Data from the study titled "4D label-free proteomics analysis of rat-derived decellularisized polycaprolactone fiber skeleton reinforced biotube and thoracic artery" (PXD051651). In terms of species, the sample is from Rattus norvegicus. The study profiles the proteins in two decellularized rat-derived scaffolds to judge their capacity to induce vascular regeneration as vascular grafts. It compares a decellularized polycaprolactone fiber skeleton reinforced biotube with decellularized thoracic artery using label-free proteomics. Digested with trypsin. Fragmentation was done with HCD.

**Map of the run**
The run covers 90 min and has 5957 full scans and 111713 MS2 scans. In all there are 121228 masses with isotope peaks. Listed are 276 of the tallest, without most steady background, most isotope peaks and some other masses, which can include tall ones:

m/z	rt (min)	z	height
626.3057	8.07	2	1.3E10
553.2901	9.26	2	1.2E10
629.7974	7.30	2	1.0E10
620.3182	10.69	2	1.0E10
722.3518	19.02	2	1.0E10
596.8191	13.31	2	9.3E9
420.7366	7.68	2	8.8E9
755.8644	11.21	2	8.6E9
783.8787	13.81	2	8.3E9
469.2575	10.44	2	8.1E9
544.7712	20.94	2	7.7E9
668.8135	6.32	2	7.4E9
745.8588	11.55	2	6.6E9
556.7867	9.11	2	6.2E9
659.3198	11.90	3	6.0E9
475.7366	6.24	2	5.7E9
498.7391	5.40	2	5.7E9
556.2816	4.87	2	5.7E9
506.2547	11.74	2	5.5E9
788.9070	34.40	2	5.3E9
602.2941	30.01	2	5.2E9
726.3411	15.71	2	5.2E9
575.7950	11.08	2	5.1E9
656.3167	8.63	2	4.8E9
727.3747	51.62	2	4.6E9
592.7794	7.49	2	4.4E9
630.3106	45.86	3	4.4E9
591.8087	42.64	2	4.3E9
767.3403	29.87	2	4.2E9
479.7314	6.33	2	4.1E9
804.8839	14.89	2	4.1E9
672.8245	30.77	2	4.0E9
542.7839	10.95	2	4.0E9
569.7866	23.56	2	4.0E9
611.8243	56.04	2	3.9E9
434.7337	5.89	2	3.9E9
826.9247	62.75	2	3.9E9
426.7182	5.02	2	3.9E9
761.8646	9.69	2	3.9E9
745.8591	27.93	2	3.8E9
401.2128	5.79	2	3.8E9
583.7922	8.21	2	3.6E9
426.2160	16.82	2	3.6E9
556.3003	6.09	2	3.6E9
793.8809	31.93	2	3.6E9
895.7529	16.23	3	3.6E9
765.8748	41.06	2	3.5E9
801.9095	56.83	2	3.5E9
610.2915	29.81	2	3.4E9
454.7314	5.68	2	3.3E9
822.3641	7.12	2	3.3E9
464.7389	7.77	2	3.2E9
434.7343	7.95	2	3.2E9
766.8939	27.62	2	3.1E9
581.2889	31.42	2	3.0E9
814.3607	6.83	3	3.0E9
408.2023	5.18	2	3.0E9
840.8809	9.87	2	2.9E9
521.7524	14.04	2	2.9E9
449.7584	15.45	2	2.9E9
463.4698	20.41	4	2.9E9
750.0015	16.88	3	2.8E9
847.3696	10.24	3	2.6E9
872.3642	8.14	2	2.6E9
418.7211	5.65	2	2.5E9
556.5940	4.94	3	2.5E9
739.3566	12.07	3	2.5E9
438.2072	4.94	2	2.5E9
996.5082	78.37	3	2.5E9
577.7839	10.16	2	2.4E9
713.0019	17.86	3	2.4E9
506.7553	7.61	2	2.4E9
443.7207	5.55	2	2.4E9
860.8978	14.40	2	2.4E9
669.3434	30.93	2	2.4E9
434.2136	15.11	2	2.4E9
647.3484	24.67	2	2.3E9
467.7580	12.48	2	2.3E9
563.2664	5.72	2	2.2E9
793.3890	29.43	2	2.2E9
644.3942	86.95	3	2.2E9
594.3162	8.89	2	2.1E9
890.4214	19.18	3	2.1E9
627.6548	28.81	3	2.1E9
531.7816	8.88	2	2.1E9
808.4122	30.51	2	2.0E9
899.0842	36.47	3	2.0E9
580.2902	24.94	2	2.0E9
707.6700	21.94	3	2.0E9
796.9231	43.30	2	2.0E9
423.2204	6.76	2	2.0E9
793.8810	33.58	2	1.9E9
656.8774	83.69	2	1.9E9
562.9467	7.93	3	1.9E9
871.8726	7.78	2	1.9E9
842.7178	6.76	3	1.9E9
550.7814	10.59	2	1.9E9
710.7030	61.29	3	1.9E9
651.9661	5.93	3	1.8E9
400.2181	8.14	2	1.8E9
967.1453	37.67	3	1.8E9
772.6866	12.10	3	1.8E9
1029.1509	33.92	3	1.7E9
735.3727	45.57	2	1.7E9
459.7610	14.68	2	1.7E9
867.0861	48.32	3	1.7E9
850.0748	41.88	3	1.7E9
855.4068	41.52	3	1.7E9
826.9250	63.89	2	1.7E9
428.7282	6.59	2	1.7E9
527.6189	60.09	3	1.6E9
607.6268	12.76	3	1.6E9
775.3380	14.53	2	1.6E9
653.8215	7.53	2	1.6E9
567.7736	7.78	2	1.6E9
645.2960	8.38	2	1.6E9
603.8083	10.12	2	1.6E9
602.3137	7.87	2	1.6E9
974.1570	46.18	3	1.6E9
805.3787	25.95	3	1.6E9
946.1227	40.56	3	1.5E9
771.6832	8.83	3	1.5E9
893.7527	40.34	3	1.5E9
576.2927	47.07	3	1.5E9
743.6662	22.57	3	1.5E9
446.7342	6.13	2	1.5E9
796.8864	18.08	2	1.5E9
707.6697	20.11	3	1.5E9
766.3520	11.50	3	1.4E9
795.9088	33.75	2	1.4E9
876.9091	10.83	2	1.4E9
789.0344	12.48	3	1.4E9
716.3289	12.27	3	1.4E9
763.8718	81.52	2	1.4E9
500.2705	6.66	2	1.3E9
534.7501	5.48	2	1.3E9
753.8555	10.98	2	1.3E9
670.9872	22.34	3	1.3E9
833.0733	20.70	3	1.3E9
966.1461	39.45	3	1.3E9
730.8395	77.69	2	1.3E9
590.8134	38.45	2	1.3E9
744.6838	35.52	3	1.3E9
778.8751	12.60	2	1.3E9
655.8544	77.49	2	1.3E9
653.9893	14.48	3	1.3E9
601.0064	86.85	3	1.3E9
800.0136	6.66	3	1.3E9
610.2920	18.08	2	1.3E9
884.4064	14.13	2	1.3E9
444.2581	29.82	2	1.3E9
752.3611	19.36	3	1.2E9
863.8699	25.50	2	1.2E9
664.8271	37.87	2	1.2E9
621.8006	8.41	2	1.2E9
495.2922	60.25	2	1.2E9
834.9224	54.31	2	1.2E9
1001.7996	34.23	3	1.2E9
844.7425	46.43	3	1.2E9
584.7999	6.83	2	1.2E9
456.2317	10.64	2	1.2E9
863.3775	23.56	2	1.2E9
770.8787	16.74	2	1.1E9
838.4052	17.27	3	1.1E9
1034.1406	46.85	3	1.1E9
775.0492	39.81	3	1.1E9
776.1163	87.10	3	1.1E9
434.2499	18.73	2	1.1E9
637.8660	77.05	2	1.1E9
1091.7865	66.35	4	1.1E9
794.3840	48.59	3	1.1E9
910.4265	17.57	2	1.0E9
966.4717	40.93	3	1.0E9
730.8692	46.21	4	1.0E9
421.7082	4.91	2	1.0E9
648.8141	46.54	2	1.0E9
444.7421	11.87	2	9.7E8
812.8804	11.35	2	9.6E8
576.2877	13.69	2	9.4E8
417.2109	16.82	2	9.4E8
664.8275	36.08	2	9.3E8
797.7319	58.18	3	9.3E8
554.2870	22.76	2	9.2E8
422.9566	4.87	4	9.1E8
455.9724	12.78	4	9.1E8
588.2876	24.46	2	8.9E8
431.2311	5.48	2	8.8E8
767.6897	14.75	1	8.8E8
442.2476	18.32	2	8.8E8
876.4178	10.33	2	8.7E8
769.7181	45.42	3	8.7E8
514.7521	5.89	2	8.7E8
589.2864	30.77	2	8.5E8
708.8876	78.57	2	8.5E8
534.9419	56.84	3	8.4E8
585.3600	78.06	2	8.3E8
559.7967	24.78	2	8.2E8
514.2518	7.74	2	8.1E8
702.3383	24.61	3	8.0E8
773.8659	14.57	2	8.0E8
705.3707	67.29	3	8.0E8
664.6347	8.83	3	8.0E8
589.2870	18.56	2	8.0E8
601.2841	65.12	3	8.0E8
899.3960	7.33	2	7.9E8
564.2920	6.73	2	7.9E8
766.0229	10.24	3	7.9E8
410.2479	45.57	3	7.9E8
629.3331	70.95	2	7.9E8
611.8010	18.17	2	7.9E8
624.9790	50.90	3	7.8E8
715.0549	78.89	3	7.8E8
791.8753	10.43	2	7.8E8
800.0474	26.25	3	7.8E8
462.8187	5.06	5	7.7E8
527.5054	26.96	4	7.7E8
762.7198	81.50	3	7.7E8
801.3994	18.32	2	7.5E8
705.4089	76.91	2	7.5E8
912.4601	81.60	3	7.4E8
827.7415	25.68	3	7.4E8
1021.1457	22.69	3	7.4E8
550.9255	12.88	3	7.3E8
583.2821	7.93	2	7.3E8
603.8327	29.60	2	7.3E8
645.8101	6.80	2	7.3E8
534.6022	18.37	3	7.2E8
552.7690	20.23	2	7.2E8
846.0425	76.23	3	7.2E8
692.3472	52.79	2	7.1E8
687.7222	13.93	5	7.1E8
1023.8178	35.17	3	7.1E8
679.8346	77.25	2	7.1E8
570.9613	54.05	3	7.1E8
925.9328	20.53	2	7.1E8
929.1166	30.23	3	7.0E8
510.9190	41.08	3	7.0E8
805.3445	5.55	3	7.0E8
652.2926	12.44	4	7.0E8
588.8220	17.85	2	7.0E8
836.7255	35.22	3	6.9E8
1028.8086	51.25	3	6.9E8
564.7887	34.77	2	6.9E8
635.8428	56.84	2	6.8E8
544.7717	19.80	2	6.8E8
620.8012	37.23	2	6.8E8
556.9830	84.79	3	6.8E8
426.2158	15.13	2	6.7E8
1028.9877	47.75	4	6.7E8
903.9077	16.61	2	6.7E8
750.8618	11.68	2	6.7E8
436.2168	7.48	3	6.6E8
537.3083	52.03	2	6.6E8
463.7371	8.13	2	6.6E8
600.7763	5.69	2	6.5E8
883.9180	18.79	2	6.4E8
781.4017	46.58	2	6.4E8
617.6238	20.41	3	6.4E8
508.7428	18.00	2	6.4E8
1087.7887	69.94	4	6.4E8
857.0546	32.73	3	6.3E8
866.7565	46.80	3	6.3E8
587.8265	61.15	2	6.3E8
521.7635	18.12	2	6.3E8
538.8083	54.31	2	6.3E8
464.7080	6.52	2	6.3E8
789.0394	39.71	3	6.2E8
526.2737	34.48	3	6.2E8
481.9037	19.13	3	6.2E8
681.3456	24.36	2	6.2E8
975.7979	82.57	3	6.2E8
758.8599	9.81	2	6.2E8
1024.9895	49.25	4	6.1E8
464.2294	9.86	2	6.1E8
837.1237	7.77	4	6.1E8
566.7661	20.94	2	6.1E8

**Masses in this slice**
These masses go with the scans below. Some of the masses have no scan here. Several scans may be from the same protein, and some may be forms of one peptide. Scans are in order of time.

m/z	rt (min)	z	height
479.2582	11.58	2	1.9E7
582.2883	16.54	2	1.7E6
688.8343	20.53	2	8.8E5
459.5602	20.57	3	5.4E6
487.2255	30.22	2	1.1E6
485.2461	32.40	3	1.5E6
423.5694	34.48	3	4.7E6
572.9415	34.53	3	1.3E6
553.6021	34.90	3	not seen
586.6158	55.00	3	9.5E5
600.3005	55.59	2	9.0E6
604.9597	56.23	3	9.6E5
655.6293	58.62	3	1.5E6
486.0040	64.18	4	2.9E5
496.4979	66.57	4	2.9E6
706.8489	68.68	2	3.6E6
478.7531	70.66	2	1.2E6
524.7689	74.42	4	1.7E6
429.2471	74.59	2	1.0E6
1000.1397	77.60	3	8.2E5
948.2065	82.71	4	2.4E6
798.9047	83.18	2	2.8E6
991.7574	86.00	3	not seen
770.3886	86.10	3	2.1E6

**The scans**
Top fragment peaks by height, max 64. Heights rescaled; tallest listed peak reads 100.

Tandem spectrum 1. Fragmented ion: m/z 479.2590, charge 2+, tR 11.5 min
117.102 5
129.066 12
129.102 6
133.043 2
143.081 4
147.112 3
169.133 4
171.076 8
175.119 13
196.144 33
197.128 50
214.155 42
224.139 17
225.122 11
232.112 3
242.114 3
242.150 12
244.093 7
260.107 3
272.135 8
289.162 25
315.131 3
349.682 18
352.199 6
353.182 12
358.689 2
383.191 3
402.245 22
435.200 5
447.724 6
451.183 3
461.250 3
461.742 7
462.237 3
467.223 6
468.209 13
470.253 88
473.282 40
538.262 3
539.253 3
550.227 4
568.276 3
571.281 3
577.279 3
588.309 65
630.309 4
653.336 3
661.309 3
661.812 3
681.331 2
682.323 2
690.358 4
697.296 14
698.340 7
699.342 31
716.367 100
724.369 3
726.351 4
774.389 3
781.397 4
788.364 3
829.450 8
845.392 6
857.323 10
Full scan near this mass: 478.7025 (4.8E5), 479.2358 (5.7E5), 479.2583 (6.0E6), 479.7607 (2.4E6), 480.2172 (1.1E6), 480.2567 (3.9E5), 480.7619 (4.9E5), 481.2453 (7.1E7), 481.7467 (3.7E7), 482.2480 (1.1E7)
Hits:
  QIQDAINR (confidence 99%)
From: ATP synthase peripheral stalk subunit b, mitochondrial (Atp5pb, P19511)
Fragment annotation: 175.119 is y1, 214.155 is a2, 224.139 is b2-18, 225.122 is b2-17, 242.150 is b2, 244.093 is int QD, 272.135 is y2-17, 289.162 is y2, 315.131 is int QDA, 349.682 is y6-18^2, 352.199 is b3-18, 353.182 is b3-17, 358.689 is y6^2, 402.245 is y3, 467.223 is b4-18, 468.209 is b4-17, 470.253 is parent-18^2, 473.282 is y4, 538.262 is b5-18, 571.281 is y5-17, 588.309 is y5, 699.342 is y6-17, 716.367 is y6, 829.450 is y7

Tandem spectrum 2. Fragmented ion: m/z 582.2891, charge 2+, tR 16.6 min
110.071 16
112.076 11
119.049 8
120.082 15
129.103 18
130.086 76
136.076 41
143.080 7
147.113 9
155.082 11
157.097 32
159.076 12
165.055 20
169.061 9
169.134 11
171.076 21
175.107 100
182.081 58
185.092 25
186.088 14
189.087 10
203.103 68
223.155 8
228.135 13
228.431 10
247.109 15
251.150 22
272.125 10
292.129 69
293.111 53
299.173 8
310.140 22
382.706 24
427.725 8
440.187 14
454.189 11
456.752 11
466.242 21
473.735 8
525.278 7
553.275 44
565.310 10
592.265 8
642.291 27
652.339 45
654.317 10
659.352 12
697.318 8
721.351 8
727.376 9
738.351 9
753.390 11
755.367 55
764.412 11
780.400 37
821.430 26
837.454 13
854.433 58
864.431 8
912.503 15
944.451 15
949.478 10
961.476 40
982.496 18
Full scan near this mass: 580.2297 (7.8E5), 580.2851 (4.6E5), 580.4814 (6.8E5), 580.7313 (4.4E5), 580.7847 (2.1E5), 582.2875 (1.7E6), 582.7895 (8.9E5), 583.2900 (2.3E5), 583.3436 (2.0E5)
Hits:
  TTSSQHLVQY (confidence 99%)
From: Unconventional myosin-XVIIIa (Myo18a, D3ZFD0)
Fragment annotation: 110.071 is immonium H, 136.076 is immonium Y, 171.076 is int TS-18, 175.107 is a2, 182.081 is y1, 185.092 is b2-18, 189.087 is int TS, 203.103 is b2, 223.155 is int HL-28, 228.135 is int VQ, 251.150 is int HL, 272.125 is b3-18, 292.129 is y2-18, 293.111 is y2-17, 310.140 is y2, 427.725 is b8^2, 440.187 is int SSQH, 466.242 is int SQHL, 642.291 is b6, 659.352 is y5, 727.376 is a7, 738.351 is b7-17, 755.367 is b7, 854.433 is b8, 944.451 is y8-17, 961.476 is y8, 982.496 is b9

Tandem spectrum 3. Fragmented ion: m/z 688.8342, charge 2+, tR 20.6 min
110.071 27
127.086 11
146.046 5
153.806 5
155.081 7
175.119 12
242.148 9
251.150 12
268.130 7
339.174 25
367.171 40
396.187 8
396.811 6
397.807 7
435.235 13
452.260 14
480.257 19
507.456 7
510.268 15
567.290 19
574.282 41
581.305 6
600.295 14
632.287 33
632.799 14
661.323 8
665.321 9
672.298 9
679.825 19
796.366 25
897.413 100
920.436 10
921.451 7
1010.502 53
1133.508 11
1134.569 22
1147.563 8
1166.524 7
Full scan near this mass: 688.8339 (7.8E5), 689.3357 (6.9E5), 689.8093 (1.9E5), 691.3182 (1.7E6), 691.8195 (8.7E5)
Hits:
  ASAHLTMTEPYR (confidence 99%)
From: Adipocyte enhancer-binding protein 1 (Aebp1, A2RUV9)
Fragment annotation: 110.071 is immonium H, 175.119 is y1, 251.150 is int HL, 367.171 is b4, 435.235 is y3, 452.260 is a5, 480.257 is b5, 574.282 is y9^2, 581.305 is b6, 665.321 is y5, 679.825 is parent-18^2, 796.366 is y6, 897.413 is y7, 1010.502 is y8, 1147.563 is y9

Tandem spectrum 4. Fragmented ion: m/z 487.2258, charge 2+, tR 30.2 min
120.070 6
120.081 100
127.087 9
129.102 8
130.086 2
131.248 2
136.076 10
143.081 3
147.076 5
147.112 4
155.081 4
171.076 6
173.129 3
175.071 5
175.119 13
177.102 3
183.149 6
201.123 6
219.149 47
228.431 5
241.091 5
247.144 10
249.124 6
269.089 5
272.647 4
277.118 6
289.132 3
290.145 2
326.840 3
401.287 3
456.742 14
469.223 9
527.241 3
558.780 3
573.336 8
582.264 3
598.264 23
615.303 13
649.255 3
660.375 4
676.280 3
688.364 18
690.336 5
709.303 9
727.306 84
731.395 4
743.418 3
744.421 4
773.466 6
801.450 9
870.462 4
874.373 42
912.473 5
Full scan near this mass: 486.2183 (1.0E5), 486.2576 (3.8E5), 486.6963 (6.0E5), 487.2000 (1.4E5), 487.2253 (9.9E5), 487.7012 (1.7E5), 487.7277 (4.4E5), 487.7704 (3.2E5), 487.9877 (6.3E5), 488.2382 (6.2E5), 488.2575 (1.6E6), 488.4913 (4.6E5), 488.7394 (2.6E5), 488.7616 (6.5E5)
Hits:
  VFEEYMR (confidence 99%)
From: Thioredoxin reductase-like selenoprotein T (Selenot, Q1H5H1)
Fragment annotation: 120.081 is immonium F, 136.076 is immonium Y, 175.119 is y1, 219.149 is a2, 247.144 is b2, 249.124 is int FE-28, 277.118 is int FE, 289.132 is y2-17, 469.223 is y3, 598.264 is y4, 709.303 is y5-18, 727.306 is y5, 874.373 is y6

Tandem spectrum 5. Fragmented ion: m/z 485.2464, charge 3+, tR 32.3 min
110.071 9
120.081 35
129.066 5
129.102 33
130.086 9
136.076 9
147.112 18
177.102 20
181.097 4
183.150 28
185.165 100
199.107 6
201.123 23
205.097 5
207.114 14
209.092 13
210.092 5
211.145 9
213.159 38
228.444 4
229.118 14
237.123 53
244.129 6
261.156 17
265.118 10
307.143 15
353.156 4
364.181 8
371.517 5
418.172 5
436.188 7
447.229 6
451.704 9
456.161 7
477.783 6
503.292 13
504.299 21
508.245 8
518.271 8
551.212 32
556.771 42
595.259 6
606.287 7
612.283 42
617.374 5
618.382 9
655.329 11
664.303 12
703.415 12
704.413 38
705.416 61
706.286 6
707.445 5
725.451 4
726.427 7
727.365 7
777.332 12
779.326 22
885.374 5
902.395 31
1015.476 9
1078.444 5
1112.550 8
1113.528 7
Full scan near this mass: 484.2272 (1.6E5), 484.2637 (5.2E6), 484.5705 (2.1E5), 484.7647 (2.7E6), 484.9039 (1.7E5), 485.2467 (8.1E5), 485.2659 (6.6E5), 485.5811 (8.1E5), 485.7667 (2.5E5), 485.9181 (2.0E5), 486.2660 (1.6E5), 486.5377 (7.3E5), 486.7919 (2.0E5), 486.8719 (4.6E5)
Hits:
  LVEPISC(+57.02)HAWNK (confidence 99%)
From: Actin-related protein 2/3 complex subunit 1B (Arpc1b, O88656)
Fragment annotation: 110.071 is immonium H, 129.102 is y1-18, 130.086 is y1-17, 147.112 is y1, 185.165 is a2, 213.159 is b2, 244.129 is y2-17, 261.156 is y2, 371.517 is y9^3, 447.229 is y3, 451.704 is y7^2, 508.245 is y8^2, 518.271 is y4, 556.771 is y9^2, 612.283 is y10-18^2, 655.329 is y5, 727.365 is parent^2, 885.374 is y7-17, 902.395 is y7, 1015.476 is y8

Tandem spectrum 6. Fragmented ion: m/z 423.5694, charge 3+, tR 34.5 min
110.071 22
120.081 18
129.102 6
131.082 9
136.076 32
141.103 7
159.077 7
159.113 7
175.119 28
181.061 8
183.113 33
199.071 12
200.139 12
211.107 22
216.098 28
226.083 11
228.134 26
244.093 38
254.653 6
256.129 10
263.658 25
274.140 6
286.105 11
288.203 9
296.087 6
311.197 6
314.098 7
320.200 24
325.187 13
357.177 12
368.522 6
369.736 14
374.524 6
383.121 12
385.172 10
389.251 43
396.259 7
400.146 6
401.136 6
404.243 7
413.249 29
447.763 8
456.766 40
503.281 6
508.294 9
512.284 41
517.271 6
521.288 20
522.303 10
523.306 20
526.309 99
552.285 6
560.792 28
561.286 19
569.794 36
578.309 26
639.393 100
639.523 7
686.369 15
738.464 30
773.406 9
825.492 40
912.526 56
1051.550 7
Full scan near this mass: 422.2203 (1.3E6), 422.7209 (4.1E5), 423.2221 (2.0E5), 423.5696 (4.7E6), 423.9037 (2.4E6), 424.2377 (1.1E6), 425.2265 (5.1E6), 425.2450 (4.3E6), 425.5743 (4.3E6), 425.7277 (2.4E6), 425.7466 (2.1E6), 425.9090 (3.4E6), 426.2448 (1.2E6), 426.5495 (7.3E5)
Hits:
  LNESSVLHTLR (confidence 99%)
From: Unconventional myosin-XVIIIa (Myo18a, D3ZFD0)
Fragment annotation: 110.071 is immonium H, 175.119 is y1, 200.139 is a2, 211.107 is b2-17, 216.098 is int NE-28, 226.083 is int NE-18, 228.134 is b2, 244.093 is int NE, 254.653 is y4-18^2, 256.129 is int SSV-18, 263.658 is y4^2, 274.140 is int SSV, 288.203 is y2, 311.197 is y5-18^2, 320.200 is y5^2, 357.177 is b3, 369.736 is y6^2, 389.251 is y3, 404.243 is y7-18^2, 413.249 is y7^2, 447.763 is y8-18^2, 456.766 is y8^2, 508.294 is y4-18, 512.284 is y9-18^2, 521.288 is y9^2, 526.309 is y4, 569.794 is y10-17^2, 578.309 is y10^2, 639.393 is y5, 738.464 is y6, 825.492 is y7, 912.526 is y8

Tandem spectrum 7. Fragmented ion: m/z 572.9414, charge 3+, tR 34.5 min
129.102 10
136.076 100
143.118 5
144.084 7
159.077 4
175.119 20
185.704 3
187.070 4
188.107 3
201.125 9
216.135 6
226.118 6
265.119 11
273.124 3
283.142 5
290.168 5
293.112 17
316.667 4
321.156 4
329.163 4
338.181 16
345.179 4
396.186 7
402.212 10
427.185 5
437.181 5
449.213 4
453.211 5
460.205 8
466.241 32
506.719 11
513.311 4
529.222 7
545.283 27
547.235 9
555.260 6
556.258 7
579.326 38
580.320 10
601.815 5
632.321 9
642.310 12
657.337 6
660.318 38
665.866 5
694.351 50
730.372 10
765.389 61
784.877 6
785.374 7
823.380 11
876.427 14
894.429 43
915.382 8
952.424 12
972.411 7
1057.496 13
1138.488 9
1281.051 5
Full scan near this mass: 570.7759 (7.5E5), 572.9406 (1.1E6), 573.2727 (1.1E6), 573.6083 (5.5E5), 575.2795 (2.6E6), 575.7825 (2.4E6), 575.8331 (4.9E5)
Hits:
  SKEDSIYEADLQYR (confidence 99%)
From: Integrin alpha-1 (Itga1, P18614)
Fragment annotation: 136.076 is immonium Y, 159.077 is int AD-28, 175.119 is y1, 187.070 is int AD, 201.125 is int SI, 216.135 is b2, 265.119 is b5-18^2, 290.168 is y4^2, 293.112 is int YE, 321.156 is y2-17, 338.181 is y2, 345.179 is b3, 449.213 is y3-17, 460.205 is b4, 466.241 is y3, 529.222 is b5-18, 547.235 is b5, 579.326 is y4, 632.321 is a6, 642.310 is b6-18, 660.318 is b6, 694.351 is y5, 765.389 is y6, 823.380 is b7, 876.427 is y7-18, 894.429 is y7, 952.424 is b8, 1057.496 is y8, 1138.488 is b10

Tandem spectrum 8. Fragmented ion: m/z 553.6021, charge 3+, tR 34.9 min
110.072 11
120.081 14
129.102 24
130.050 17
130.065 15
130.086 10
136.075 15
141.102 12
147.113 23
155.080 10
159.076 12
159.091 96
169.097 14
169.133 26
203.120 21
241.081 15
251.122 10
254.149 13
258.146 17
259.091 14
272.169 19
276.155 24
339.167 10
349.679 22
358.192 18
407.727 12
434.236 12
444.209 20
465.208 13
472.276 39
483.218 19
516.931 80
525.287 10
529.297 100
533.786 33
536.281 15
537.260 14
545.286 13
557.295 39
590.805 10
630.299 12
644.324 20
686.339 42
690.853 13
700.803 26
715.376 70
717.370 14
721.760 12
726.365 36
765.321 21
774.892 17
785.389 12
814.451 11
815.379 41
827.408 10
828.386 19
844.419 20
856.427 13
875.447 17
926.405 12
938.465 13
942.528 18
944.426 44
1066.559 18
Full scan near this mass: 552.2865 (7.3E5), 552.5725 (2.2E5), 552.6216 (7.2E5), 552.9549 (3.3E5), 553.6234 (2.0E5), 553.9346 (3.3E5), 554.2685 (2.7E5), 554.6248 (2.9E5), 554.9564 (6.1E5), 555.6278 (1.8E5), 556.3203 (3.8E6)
Hits:
  KGEELEEEWGPVEK (confidence 99%)
From: Adipocyte enhancer-binding protein 1 (Aebp1, A2RUV9)
Fragment annotation: 129.102 is y1-18, 130.086 is y1-17, 147.113 is y1, 155.080 is int GP, 159.091 is immonium W, 169.097 is b2-17, 241.081 is int EE-18, 254.149 is int GPV, 258.146 is y2-18, 259.091 is int EE, 276.155 is y2, 349.679 is y6-17^2, 358.192 is y6^2, 444.209 is b4, 472.276 is y4, 529.297 is y5, 557.295 is b5, 686.339 is b6, 715.376 is y6, 815.379 is b7, 844.419 is y7, 926.405 is b8-18, 944.426 is b8

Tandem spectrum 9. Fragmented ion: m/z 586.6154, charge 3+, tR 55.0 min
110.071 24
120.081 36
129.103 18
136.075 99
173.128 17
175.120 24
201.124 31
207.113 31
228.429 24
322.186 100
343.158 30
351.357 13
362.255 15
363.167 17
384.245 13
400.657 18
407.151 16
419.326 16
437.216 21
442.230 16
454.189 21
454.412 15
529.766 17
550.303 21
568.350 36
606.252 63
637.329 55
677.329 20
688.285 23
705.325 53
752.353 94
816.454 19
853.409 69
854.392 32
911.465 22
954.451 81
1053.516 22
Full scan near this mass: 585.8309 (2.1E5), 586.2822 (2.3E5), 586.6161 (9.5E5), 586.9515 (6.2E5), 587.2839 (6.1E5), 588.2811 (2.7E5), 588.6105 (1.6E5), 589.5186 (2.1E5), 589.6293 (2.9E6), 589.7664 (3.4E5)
Hits:
  YAQNEVVTTDSLDFR (confidence 99%)
From: Adipocyte enhancer-binding protein 1 (Aebp1, A2RUV9)
Fragment annotation: 120.081 is immonium F, 136.075 is immonium Y, 173.128 is int VT-28, 175.120 is y1, 201.124 is int VT, 207.113 is a2, 322.186 is y2, 363.167 is b3, 437.216 is y3, 442.230 is int NEVV, 550.303 is y4, 606.252 is b5, 637.329 is y5, 677.329 is a6, 688.285 is b6-17, 705.325 is b6, 752.353 is y6, 853.409 is y7, 954.451 is y8, 1053.516 is y9

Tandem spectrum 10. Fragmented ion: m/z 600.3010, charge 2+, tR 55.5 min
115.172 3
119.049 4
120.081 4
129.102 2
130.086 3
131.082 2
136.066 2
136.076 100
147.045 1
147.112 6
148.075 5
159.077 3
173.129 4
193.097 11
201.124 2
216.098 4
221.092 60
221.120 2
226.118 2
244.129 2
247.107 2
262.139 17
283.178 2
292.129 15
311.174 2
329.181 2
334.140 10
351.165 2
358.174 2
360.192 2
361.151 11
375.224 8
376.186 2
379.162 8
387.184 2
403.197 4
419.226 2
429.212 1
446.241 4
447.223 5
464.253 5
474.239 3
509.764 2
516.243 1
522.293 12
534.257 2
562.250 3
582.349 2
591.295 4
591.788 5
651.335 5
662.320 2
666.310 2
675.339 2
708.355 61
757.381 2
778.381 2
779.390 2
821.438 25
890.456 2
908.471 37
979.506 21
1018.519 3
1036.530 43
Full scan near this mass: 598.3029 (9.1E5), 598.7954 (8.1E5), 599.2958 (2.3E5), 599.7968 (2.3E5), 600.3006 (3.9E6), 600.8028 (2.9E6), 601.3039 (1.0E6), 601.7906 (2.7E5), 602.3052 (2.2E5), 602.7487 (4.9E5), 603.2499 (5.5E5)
Hits:
  YGASIGEFIDK (confidence 99%)
From: ATP synthase peripheral stalk subunit b, mitochondrial (Atp5pb, P19511)
Fragment annotation: 120.081 is immonium F, 129.102 is y1-18, 130.086 is y1-17, 131.082 is int AS-28, 136.076 is immonium Y, 147.112 is y1, 159.077 is int AS, 173.129 is int SI-28, 193.097 is a2, 201.124 is int SI, 216.098 is int GAS, 221.092 is b2, 244.129 is y2-18, 262.139 is y2, 292.129 is b3, 329.181 is int GASI, 334.140 is int GEF, 351.165 is a4, 361.151 is b4-18, 375.224 is y3, 376.186 is int FID, 379.162 is b4, 387.184 is int SIGE, 447.223 is int IGEF, 474.239 is b5-18, 509.764 is y10-18^2, 522.293 is y4, 591.295 is parent-18^2, 591.788 is parent-17^2, 651.335 is y5, 708.355 is y6, 821.438 is y7, 890.456 is y8-18, 908.471 is y8, 979.506 is y9, 1018.519 is y10-18, 1036.530 is y10

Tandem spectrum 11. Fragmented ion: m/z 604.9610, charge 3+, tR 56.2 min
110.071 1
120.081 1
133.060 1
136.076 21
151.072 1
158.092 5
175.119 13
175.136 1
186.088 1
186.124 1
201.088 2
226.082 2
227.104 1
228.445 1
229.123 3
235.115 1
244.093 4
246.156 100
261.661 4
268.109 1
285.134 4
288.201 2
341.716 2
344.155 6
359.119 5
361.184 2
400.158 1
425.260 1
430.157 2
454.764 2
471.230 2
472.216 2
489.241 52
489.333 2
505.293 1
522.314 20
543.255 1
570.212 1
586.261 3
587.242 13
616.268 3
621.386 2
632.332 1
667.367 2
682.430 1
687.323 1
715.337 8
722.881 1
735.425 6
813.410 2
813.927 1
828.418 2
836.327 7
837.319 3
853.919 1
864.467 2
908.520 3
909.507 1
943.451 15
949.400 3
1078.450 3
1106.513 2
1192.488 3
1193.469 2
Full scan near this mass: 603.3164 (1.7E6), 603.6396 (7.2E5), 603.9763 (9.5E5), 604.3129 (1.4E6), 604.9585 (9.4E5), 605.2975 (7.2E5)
Hits:
  FHDFSSDLENVPHLR (confidence 99%)
From: Prolargin (Prelp, Q9EQP5)
Fragment annotation: 110.071 is immonium H, 120.081 is immonium F, 158.092 is y1-17, 175.119 is y1, 261.661 is y4^2, 285.134 is b2, 288.201 is y2, 400.158 is b3, 425.260 is y3, 505.293 is y4-17, 522.314 is y4, 621.386 is y5, 735.425 is y6, 836.327 is b7, 864.467 is y7, 949.400 is b8, 1078.450 is b9, 1192.488 is b10

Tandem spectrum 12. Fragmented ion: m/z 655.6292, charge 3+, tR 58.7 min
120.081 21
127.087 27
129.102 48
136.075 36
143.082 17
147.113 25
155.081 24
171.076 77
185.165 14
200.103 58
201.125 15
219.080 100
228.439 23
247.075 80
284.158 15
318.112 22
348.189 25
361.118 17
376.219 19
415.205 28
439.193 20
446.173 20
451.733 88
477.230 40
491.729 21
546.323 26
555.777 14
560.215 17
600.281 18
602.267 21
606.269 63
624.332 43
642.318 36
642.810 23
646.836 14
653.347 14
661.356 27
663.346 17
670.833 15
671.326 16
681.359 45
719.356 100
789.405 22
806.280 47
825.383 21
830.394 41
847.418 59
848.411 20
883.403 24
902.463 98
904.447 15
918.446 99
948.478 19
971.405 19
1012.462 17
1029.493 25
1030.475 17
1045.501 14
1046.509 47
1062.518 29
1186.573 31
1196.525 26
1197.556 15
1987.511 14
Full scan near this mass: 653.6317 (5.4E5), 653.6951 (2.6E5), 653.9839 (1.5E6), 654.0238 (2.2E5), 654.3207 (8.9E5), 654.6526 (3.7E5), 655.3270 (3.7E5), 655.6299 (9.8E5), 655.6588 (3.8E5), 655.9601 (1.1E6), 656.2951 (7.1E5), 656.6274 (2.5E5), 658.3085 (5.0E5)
Hits:
  DMAQMNDLQAQLEESNK (confidence 99%)
From: Unconventional myosin-XVIIIa (Myo18a, D3ZFD0)
Fragment annotation: 129.102 is y1-18, 147.113 is y1, 219.080 is a2, 247.075 is b2, 318.112 is b3, 348.189 is y3, 361.118 is int MND, 415.205 is y7-18^2, 446.173 is b4, 477.230 is y4, 606.269 is y5, 719.356 is y6, 806.280 is b7, 830.394 is y7-17, 847.418 is y7, 918.446 is y8, 1029.493 is y9-17, 1046.509 is y9

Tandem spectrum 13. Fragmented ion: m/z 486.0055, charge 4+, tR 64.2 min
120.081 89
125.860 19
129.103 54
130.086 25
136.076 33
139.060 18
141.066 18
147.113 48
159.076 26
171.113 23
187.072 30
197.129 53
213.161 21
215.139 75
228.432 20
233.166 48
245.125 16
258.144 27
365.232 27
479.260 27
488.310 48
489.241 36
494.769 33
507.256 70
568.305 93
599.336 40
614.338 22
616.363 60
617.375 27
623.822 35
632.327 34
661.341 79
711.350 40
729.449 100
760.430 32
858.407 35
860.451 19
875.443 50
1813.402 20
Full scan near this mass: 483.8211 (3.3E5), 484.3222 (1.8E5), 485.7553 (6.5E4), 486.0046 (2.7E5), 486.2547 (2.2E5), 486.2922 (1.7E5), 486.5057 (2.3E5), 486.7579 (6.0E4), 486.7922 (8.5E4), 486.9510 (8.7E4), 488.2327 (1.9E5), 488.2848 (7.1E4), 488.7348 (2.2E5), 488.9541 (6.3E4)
Hits:
  KYGASIGEFIDKLNEEK (confidence 99%)
From: ATP synthase peripheral stalk subunit b, mitochondrial (Atp5pb, P19511)
Fragment annotation: 120.081 is immonium F, 129.103 is y1-18, 130.086 is y1-17, 136.076 is immonium Y, 141.066 is int AS-18, 147.113 is y1, 159.076 is int AS, 171.113 is int IG, 187.072 is int GE, 245.125 is b5-18^2, 258.144 is y2-18, 479.260 is a5, 489.241 is b5-18, 494.769 is y8^2, 507.256 is b5, 568.305 is y9^2, 623.822 is y10-18^2, 632.327 is y5, 661.341 is y11^2, 875.443 is y7

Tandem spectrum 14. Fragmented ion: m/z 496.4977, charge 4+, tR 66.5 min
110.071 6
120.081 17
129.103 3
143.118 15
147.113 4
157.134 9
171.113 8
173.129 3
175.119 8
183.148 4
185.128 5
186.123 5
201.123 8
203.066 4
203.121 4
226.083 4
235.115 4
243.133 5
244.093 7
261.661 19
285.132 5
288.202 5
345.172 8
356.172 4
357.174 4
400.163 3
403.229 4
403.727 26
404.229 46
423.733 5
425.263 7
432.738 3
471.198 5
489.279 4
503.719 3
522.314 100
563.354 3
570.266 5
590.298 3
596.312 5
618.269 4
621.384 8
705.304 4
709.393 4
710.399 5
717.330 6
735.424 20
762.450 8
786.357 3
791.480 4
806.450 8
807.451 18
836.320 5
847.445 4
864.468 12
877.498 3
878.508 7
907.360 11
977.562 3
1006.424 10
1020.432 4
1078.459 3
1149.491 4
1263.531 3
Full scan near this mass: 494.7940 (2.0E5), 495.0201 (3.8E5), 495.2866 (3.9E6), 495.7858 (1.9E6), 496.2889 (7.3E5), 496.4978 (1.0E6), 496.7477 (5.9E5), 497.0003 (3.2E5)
Relative to scan 11, this peptide measures about 170.10 Da heavier. Recurring here: that scan's y1, y2, y3, y4, y4^2, y5, y6 and y7. Shifted by that mass: scan 11's b3 to 570.266 (b5 here), b7 to 1006.424 (b9 here).
Hits:
  VAFHDFSSDLENVPHLR (confidence 99%)
From: Prolargin (Prelp, Q9EQP5)
Fragment annotation: 110.071 is immonium H, 120.081 is immonium F, 143.118 is a2, 171.113 is b2, 175.119 is y1, 203.066 is int SD, 226.083 is int EN-18, 243.133 is int LE, 244.093 is int EN, 261.661 is y4^2, 285.132 is int FH, 288.202 is y2, 356.172 is int AFH, 357.174 is int LEN, 400.163 is int FHD, 423.733 is y7-18^2, 425.263 is y3, 432.738 is y7^2, 471.198 is int AFHD, 489.279 is y8^2, 503.719 is b9^2, 522.314 is y4, 570.266 is b5, 621.384 is y5, 717.330 is b6, 735.424 is y6, 786.357 is b7-18, 847.445 is y7-17, 864.468 is y7, 1006.424 is b9

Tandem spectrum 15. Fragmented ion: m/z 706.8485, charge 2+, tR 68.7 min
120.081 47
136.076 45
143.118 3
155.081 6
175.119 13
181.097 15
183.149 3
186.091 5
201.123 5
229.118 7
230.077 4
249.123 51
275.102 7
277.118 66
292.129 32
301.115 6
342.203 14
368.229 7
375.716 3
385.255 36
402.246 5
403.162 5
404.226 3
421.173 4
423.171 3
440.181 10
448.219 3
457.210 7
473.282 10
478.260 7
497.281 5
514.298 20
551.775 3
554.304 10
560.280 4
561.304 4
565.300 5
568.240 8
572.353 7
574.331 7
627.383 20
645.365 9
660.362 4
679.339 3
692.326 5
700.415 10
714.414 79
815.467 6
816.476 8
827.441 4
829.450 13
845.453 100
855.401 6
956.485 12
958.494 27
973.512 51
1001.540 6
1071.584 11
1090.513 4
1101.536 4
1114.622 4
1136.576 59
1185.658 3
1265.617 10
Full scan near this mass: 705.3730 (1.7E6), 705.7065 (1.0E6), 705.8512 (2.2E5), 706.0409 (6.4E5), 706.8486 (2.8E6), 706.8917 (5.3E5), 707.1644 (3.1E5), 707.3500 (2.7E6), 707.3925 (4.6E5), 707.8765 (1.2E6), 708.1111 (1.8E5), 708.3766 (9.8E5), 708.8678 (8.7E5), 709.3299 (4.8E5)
Hits:
  FEYQMSLEPIR (confidence 99%)
From: Integrin alpha-1 (Itga1, P18614)
Fragment annotation: 120.081 is immonium F, 136.076 is immonium Y, 175.119 is y1, 201.123 is int SL, 249.123 is a2, 277.118 is b2, 292.129 is int YQ, 368.229 is y3-17, 385.255 is y3, 403.162 is int EYQ-18, 421.173 is int EYQ, 423.171 is int YQM, 440.181 is b3, 478.260 is y8-18^2, 514.298 is y4, 560.280 is y9-17^2, 568.240 is b4, 627.383 is y5, 714.414 is y6, 827.441 is y7-18, 845.453 is y7, 956.485 is y8-17, 973.512 is y8, 1136.576 is y9, 1265.617 is y10
Further peaks fit a co-eluting peptide: LDLLEEQVAGAVR, 2+, precursor 706.89. Ions: 229.118 is b2, 342.203 is b3, 402.246 is y4, 473.282 is y5, 572.353 is y6, 829.450 is y8, 958.494 is y9, 1071.584 is y10

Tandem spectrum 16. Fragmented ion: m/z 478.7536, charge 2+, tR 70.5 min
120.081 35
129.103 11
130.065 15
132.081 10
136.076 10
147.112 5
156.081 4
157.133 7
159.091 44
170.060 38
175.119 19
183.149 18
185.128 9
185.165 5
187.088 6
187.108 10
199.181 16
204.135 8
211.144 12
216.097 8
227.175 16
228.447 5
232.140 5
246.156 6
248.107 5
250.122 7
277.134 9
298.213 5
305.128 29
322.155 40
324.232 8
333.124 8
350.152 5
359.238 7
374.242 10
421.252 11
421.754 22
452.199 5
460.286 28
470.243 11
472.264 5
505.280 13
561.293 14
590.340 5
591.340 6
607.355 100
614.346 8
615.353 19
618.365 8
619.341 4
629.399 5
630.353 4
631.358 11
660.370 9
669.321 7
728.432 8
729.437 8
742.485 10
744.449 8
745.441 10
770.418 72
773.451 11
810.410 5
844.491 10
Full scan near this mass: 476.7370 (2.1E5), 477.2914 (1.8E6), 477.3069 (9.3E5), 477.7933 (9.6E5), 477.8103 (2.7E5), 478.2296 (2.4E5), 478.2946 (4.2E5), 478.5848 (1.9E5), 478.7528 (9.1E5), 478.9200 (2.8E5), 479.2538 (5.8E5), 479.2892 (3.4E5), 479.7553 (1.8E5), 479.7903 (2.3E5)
Hits:
  WYFTLAR (confidence 99%)
From: Methylsterol monooxygenase 1 (Msmo1, O35532)
Fragment annotation: 120.081 is immonium F, 136.076 is immonium Y, 157.133 is int LA-28, 159.091 is immonium W, 175.119 is y1, 185.128 is int LA, 246.156 is y2, 322.155 is a2, 350.152 is b2, 359.238 is y3, 460.286 is y4, 470.243 is parent-17^2, 607.355 is y5, 770.418 is y6

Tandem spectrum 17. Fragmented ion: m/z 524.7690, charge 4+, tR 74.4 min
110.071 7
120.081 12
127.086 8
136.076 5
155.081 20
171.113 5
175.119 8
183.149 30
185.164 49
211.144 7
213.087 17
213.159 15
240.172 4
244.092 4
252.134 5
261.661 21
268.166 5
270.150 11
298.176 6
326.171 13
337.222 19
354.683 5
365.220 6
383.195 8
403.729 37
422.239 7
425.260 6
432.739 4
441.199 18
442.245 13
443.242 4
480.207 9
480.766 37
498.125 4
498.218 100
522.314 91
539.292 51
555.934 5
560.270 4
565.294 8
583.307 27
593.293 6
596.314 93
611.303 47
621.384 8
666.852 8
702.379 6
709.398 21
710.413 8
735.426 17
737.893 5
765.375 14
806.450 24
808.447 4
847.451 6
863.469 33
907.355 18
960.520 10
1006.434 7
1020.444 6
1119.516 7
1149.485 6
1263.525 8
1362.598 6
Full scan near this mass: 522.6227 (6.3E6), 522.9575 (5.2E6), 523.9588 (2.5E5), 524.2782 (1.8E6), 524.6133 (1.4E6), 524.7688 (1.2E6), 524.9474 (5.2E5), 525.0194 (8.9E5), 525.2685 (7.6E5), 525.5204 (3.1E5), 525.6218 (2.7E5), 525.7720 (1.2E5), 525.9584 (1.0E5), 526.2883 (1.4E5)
Against scan 14, the neutral mass is about 113.09 Da heavier. Shared peaks include that scan's y1, y3, y4, y4^2, y5, y6 and y7^2. Shifted by that mass, divided by the ion's charge: that scan's b9 to 1119.516 (b10 here), b9^2 to 560.270 (b10^2 here).
Hits:
  LVAFHDFSSDLENVPHLR (confidence 99%)
From: Prolargin (Prelp, Q9EQP5)
Fragment annotation: 110.071 is immonium H, 120.081 is immonium F, 175.119 is y1, 185.164 is a2, 213.159 is b2, 261.661 is y4^2, 425.260 is y3, 432.739 is y7^2, 480.766 is y8-17^2, 522.314 is y4, 555.934 is y14^3, 560.270 is b10^2, 621.384 is y5, 735.426 is y6, 847.451 is y7-17, 960.520 is y8-17, 1119.516 is b10

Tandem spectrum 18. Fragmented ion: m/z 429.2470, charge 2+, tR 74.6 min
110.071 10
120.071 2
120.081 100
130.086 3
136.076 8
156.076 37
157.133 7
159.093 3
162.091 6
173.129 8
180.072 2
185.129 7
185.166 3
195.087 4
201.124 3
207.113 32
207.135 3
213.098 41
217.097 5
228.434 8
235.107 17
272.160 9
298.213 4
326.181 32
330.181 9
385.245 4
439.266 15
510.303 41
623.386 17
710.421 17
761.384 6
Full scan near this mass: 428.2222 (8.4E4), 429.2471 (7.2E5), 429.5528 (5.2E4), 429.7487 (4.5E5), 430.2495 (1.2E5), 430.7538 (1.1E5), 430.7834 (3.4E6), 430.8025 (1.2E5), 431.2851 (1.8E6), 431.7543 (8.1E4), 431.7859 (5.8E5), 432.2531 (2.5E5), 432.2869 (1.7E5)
Hits:
  FSIAILGH (confidence 99%)
From: Integrin alpha-1 (Itga1, P18614)
Fragment annotation: 110.071 is immonium H, 120.081 is immonium F, 156.076 is y1, 157.133 is int IA-28, 173.129 is int SI-28, 185.129 is int IA, 195.087 is y2-18, 201.124 is int SI, 207.113 is a2, 213.098 is y2, 217.097 is b2-18, 235.107 is b2, 272.160 is int SIA, 298.213 is int IAI, 326.181 is y3, 330.181 is b3-18, 385.245 is int SIAI, 439.266 is y4, 510.303 is y5, 623.386 is y6, 710.421 is y7

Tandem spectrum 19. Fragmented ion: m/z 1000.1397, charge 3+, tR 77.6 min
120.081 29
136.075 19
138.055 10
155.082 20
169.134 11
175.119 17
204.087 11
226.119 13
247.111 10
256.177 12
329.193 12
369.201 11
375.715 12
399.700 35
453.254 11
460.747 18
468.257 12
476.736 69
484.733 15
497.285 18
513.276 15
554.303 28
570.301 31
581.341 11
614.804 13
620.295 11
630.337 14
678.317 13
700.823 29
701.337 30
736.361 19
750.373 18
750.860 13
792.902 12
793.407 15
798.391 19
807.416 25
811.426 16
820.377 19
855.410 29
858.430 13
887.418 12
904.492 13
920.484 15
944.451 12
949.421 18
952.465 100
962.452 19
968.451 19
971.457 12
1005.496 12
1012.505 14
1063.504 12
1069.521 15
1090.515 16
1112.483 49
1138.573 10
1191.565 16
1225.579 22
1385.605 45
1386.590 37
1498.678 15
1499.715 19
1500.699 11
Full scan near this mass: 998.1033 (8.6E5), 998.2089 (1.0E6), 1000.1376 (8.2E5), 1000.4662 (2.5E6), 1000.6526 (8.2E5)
Hits:
  RVPDITEC(+57.02)KEGDVIC(+57.02)IYEAEMQWR via the M+1 peak (confidence 99%)
From: NADH dehydrogenase [ubiquinone] 1 beta subcomplex subunit 10 (Ndufb10, A6HCX0)
Fragment annotation: 120.081 is b2-17^2, 136.075 is immonium Y, 175.119 is y1, 226.119 is b4-17^2, 256.177 is b2, 468.257 is b4, 581.341 is b5, 614.804 is b10^2, 620.295 is y4, 700.823 is b12^2, 798.391 is b14-17^2, 811.426 is b7, 820.377 is y6, 949.421 is y7, 971.457 is b8, 1112.483 is y8, 1225.579 is y9, 1385.605 is y10, 1498.678 is y11, 1499.715 is b13

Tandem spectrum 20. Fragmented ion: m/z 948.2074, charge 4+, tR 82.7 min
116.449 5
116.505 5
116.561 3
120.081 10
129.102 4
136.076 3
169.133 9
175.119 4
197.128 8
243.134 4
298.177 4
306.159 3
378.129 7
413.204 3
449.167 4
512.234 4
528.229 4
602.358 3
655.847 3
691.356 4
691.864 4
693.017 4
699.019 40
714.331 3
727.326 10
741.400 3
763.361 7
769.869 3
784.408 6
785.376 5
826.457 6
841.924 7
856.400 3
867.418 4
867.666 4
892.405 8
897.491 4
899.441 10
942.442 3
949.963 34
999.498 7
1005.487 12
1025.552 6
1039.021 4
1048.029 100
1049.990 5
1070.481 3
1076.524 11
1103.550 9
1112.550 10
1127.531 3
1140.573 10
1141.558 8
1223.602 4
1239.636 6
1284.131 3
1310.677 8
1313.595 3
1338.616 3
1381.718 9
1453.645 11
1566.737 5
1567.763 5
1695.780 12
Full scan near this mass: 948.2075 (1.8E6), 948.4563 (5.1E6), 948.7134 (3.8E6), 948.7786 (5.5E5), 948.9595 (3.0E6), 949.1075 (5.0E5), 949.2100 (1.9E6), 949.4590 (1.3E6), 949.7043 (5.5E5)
Hits:
  YKEDNIELAFDDLEPVTDDSVAAVDQASHQSLVR (confidence 99%)
From: Unconventional myosin-XVIIIa (Myo18a, D3ZFD0)
Fragment annotation: 120.081 is immonium F, 136.076 is immonium Y, 169.133 is int PV-28, 175.119 is y1, 197.128 is int PV, 243.134 is int IE, 298.177 is int PVT, 378.129 is int FDD, 413.204 is int PVTD, 449.167 is int AFDD, 528.229 is int PVTDD, 602.358 is y5, 655.847 is y12^2, 691.356 is y13^2, 691.864 is y13^2 M+1, 699.019 is y20^3, 727.326 is b12^2, 763.361 is b6, 784.408 is y15^2, 826.457 is y7, 841.924 is y16^2, 856.400 is y24^3, 892.405 is b7, 897.491 is y8, 899.441 is y17^2, 949.963 is y18^2, 999.498 is y19^2, 1005.487 is b8, 1025.552 is y9, 1039.021 is y20-18^2, 1048.029 is y20^2, 1076.524 is b9, 1103.550 is y21-18^2, 1112.550 is y21^2, 1140.573 is y10, 1223.602 is b10, 1239.636 is y11, 1284.131 is y24^2, 1310.677 is y12, 1338.616 is b11, 1381.718 is y13, 1453.645 is b12, 1566.737 is b13, 1695.780 is b14

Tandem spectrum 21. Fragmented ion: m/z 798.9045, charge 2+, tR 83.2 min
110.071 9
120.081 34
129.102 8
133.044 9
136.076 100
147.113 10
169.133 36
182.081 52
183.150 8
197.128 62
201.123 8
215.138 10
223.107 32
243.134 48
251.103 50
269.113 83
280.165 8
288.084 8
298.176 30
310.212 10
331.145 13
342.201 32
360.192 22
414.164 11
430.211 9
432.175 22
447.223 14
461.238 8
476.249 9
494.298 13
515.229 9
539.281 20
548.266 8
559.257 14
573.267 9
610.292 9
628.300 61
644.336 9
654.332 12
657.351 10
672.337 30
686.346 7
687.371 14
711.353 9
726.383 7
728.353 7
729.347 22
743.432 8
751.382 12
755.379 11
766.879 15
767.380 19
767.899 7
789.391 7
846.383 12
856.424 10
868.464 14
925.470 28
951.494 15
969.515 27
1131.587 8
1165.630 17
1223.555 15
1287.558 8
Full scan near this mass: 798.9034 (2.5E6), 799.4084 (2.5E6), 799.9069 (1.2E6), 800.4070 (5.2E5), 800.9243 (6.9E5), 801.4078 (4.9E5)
Hits:
  LEVLGC(+57.02)PVTPVYSY (confidence 99%)
From: Adipocyte enhancer-binding protein 1 (Aebp1, A2RUV9)
Fragment annotation: 133.044 is immonium C(cam), 136.076 is immonium Y, 169.133 is int PV-28, 182.081 is y1, 197.128 is int PV, 201.123 is int VT, 215.138 is a2, 243.134 is b2, 251.103 is y2-18, 269.113 is y2, 280.165 is int PVT-18, 298.176 is int PVT, 331.145 is int LGC(+57.02), 342.201 is b3, 360.192 is int PVY, 414.164 is y3-18, 430.211 is int VLGC(+57.02), 432.175 is y3, 447.223 is int PVYS, 461.238 is int TPVY, 494.298 is b5-18, 610.292 is y5-18, 628.300 is y5, 654.332 is b6-18, 672.337 is b6, 729.347 is y6, 751.382 is b7-18, 868.464 is b8, 925.470 is y8, 951.494 is b9-18, 969.515 is b9, 1165.630 is b11

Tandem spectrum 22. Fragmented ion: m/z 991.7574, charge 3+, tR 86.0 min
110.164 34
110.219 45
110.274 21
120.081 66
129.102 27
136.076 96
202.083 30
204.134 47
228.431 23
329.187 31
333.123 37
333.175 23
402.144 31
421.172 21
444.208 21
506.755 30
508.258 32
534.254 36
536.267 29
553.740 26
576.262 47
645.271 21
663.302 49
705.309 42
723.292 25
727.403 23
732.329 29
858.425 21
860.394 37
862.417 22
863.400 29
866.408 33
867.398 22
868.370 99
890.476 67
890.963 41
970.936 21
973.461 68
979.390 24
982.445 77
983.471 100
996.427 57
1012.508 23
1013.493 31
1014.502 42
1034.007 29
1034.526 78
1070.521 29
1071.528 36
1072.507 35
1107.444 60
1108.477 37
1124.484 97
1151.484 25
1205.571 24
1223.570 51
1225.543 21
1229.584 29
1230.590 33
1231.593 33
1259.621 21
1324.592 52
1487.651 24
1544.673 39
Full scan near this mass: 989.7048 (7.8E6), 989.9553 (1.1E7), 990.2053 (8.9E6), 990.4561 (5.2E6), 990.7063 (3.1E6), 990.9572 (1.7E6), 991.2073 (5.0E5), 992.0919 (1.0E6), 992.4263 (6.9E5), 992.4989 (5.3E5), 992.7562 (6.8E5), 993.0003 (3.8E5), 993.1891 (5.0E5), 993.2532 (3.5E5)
Hits:
  NSMSFSGPVEDMFGYTVQQYENEEGK (confidence 99%)
From: Integrin alpha-1 (Itga1, P18614)
Fragment annotation: 120.081 is immonium F, 129.102 is y1-18, 136.076 is immonium Y, 202.083 is b2, 204.134 is y2, 333.123 is b3, 333.175 is y3, 402.144 is b4-18, 421.172 is int QYE, 444.208 is y4-18, 553.740 is y9-18^2, 576.262 is y5, 705.309 is y6, 868.370 is y7, 979.390 is y8-17, 996.427 is y8, 1107.444 is y9-17, 1124.484 is y9, 1151.484 is b11, 1223.570 is y10, 1324.592 is y11, 1487.651 is y12, 1544.673 is y13

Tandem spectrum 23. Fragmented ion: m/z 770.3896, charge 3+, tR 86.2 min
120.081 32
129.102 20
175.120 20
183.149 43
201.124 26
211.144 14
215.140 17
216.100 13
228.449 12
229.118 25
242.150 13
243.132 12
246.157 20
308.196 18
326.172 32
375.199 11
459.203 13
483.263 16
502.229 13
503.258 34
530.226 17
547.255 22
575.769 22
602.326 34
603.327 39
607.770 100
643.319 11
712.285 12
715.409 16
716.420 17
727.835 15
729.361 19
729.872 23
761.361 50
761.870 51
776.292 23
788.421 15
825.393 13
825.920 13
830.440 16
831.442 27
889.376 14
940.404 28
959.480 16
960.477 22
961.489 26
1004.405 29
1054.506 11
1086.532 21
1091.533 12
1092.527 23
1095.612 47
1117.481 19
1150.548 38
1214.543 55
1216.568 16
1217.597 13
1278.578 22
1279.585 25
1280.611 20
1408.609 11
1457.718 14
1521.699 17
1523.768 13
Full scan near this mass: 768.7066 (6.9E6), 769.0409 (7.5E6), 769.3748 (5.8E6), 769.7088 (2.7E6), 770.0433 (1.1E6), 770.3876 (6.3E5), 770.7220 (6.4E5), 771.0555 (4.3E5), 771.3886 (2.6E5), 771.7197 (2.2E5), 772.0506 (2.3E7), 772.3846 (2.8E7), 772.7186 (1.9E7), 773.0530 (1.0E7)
Hits:
  LDGNFLKPPIPLDLM(+15.99)M(+15.99)C(+57.02)FR (confidence 99%)
From: Prolargin (Prelp, Q9EQP5)
Fragment annotation: 120.081 is immonium F, 175.120 is y1, 201.124 is a2, 229.118 is b2, 308.196 is int PPI, 326.172 is int PLD, 483.263 is b9-17^2, 530.226 is b5-17, 547.255 is b5, 575.769 is y9-64^2, 607.770 is y9^2, 643.319 is b6-17, 761.361 is y12^2, 776.292 is y5, 788.421 is b7, 889.376 is y6, 940.404 is y7-64, 1004.405 is y7, 1095.612 is b10, 1117.481 is y8, 1214.543 is y9, 1521.699 is y12

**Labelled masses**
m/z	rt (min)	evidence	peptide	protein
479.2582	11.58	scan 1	QIQDAINR	Atp5pb
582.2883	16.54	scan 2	TTSSQHLVQY	Myo18a
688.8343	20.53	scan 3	ASAHLTMTEPYR	Aebp1
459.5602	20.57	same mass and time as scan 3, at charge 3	ASAHLTMTEPYR	Aebp1
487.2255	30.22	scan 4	VFEEYMR	Selenot
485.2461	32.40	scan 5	LVEPISC(+57.02)HAWNK	Arpc1b
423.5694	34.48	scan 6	LNESSVLHTLR	Myo18a
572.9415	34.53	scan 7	SKEDSIYEADLQYR	Itga1
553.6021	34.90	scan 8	KGEELEEEWGPVEK	Aebp1
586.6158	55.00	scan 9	YAQNEVVTTDSLDFR	Aebp1
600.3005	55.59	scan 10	YGASIGEFIDK	Atp5pb
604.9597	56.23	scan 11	FHDFSSDLENVPHLR	Prelp
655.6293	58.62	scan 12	DMAQMNDLQAQLEESNK	Myo18a
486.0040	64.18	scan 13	KYGASIGEFIDKLNEEK	Atp5pb
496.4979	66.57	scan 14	VAFHDFSSDLENVPHLR	Prelp
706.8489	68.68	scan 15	FEYQMSLEPIR	Itga1
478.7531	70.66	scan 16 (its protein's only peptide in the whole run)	WYFTLAR	Msmo1 (rests on one peptide)
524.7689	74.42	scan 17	LVAFHDFSSDLENVPHLR	Prelp
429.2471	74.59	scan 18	FSIAILGH	Itga1
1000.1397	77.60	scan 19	RVPDITEC(+57.02)KEGDVIC(+57.02)IYEAEMQWR via the M+1 peak	Ndufb10
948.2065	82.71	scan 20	YKEDNIELAFDDLEPVTDDSVAAVDQASHQSLVR	Myo18a
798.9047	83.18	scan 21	LEVLGC(+57.02)PVTPVYSY	Aebp1
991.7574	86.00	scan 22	NSMSFSGPVEDMFGYTVQQYENEEGK	Itga1
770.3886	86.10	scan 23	LDGNFLKPPIPLDLM(+15.99)M(+15.99)C(+57.02)FR	Prelp

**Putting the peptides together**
- Scans 1, 10 and 13: 3 peptides of ATP synthase peripheral stalk subunit b, mitochondrial (Atp5pb, P19511). These scans cover residues 115-131 and 145-152 of its 256 residues.
- Scans 2, 6, 12 and 20: 4 peptides of Unconventional myosin-XVIIIa (Myo18a, D3ZFD0). These scans cover residues 416-426, 505-514, 835-868 and 1762-1778 of its 2044 residues.
- Scans 3, 8, 9 and 21: 4 peptides of Adipocyte enhancer-binding protein 1 (Aebp1, A2RUV9). These scans cover residues 361-374, 527-555 and 812-823 of its 1128 residues.
- Scans 7, 15, 18 and 22: 4 peptides of Integrin alpha-1 (Itga1, P18614). These scans cover residues 35-60, 305-312, 535-545 and 709-722 of its 1180 residues.
- Scans 11, 14, 17 and 23: 4 peptides of Prolargin (Prelp, Q9EQP5). These scans cover residues 331-348 and 352-370 of its 377 residues.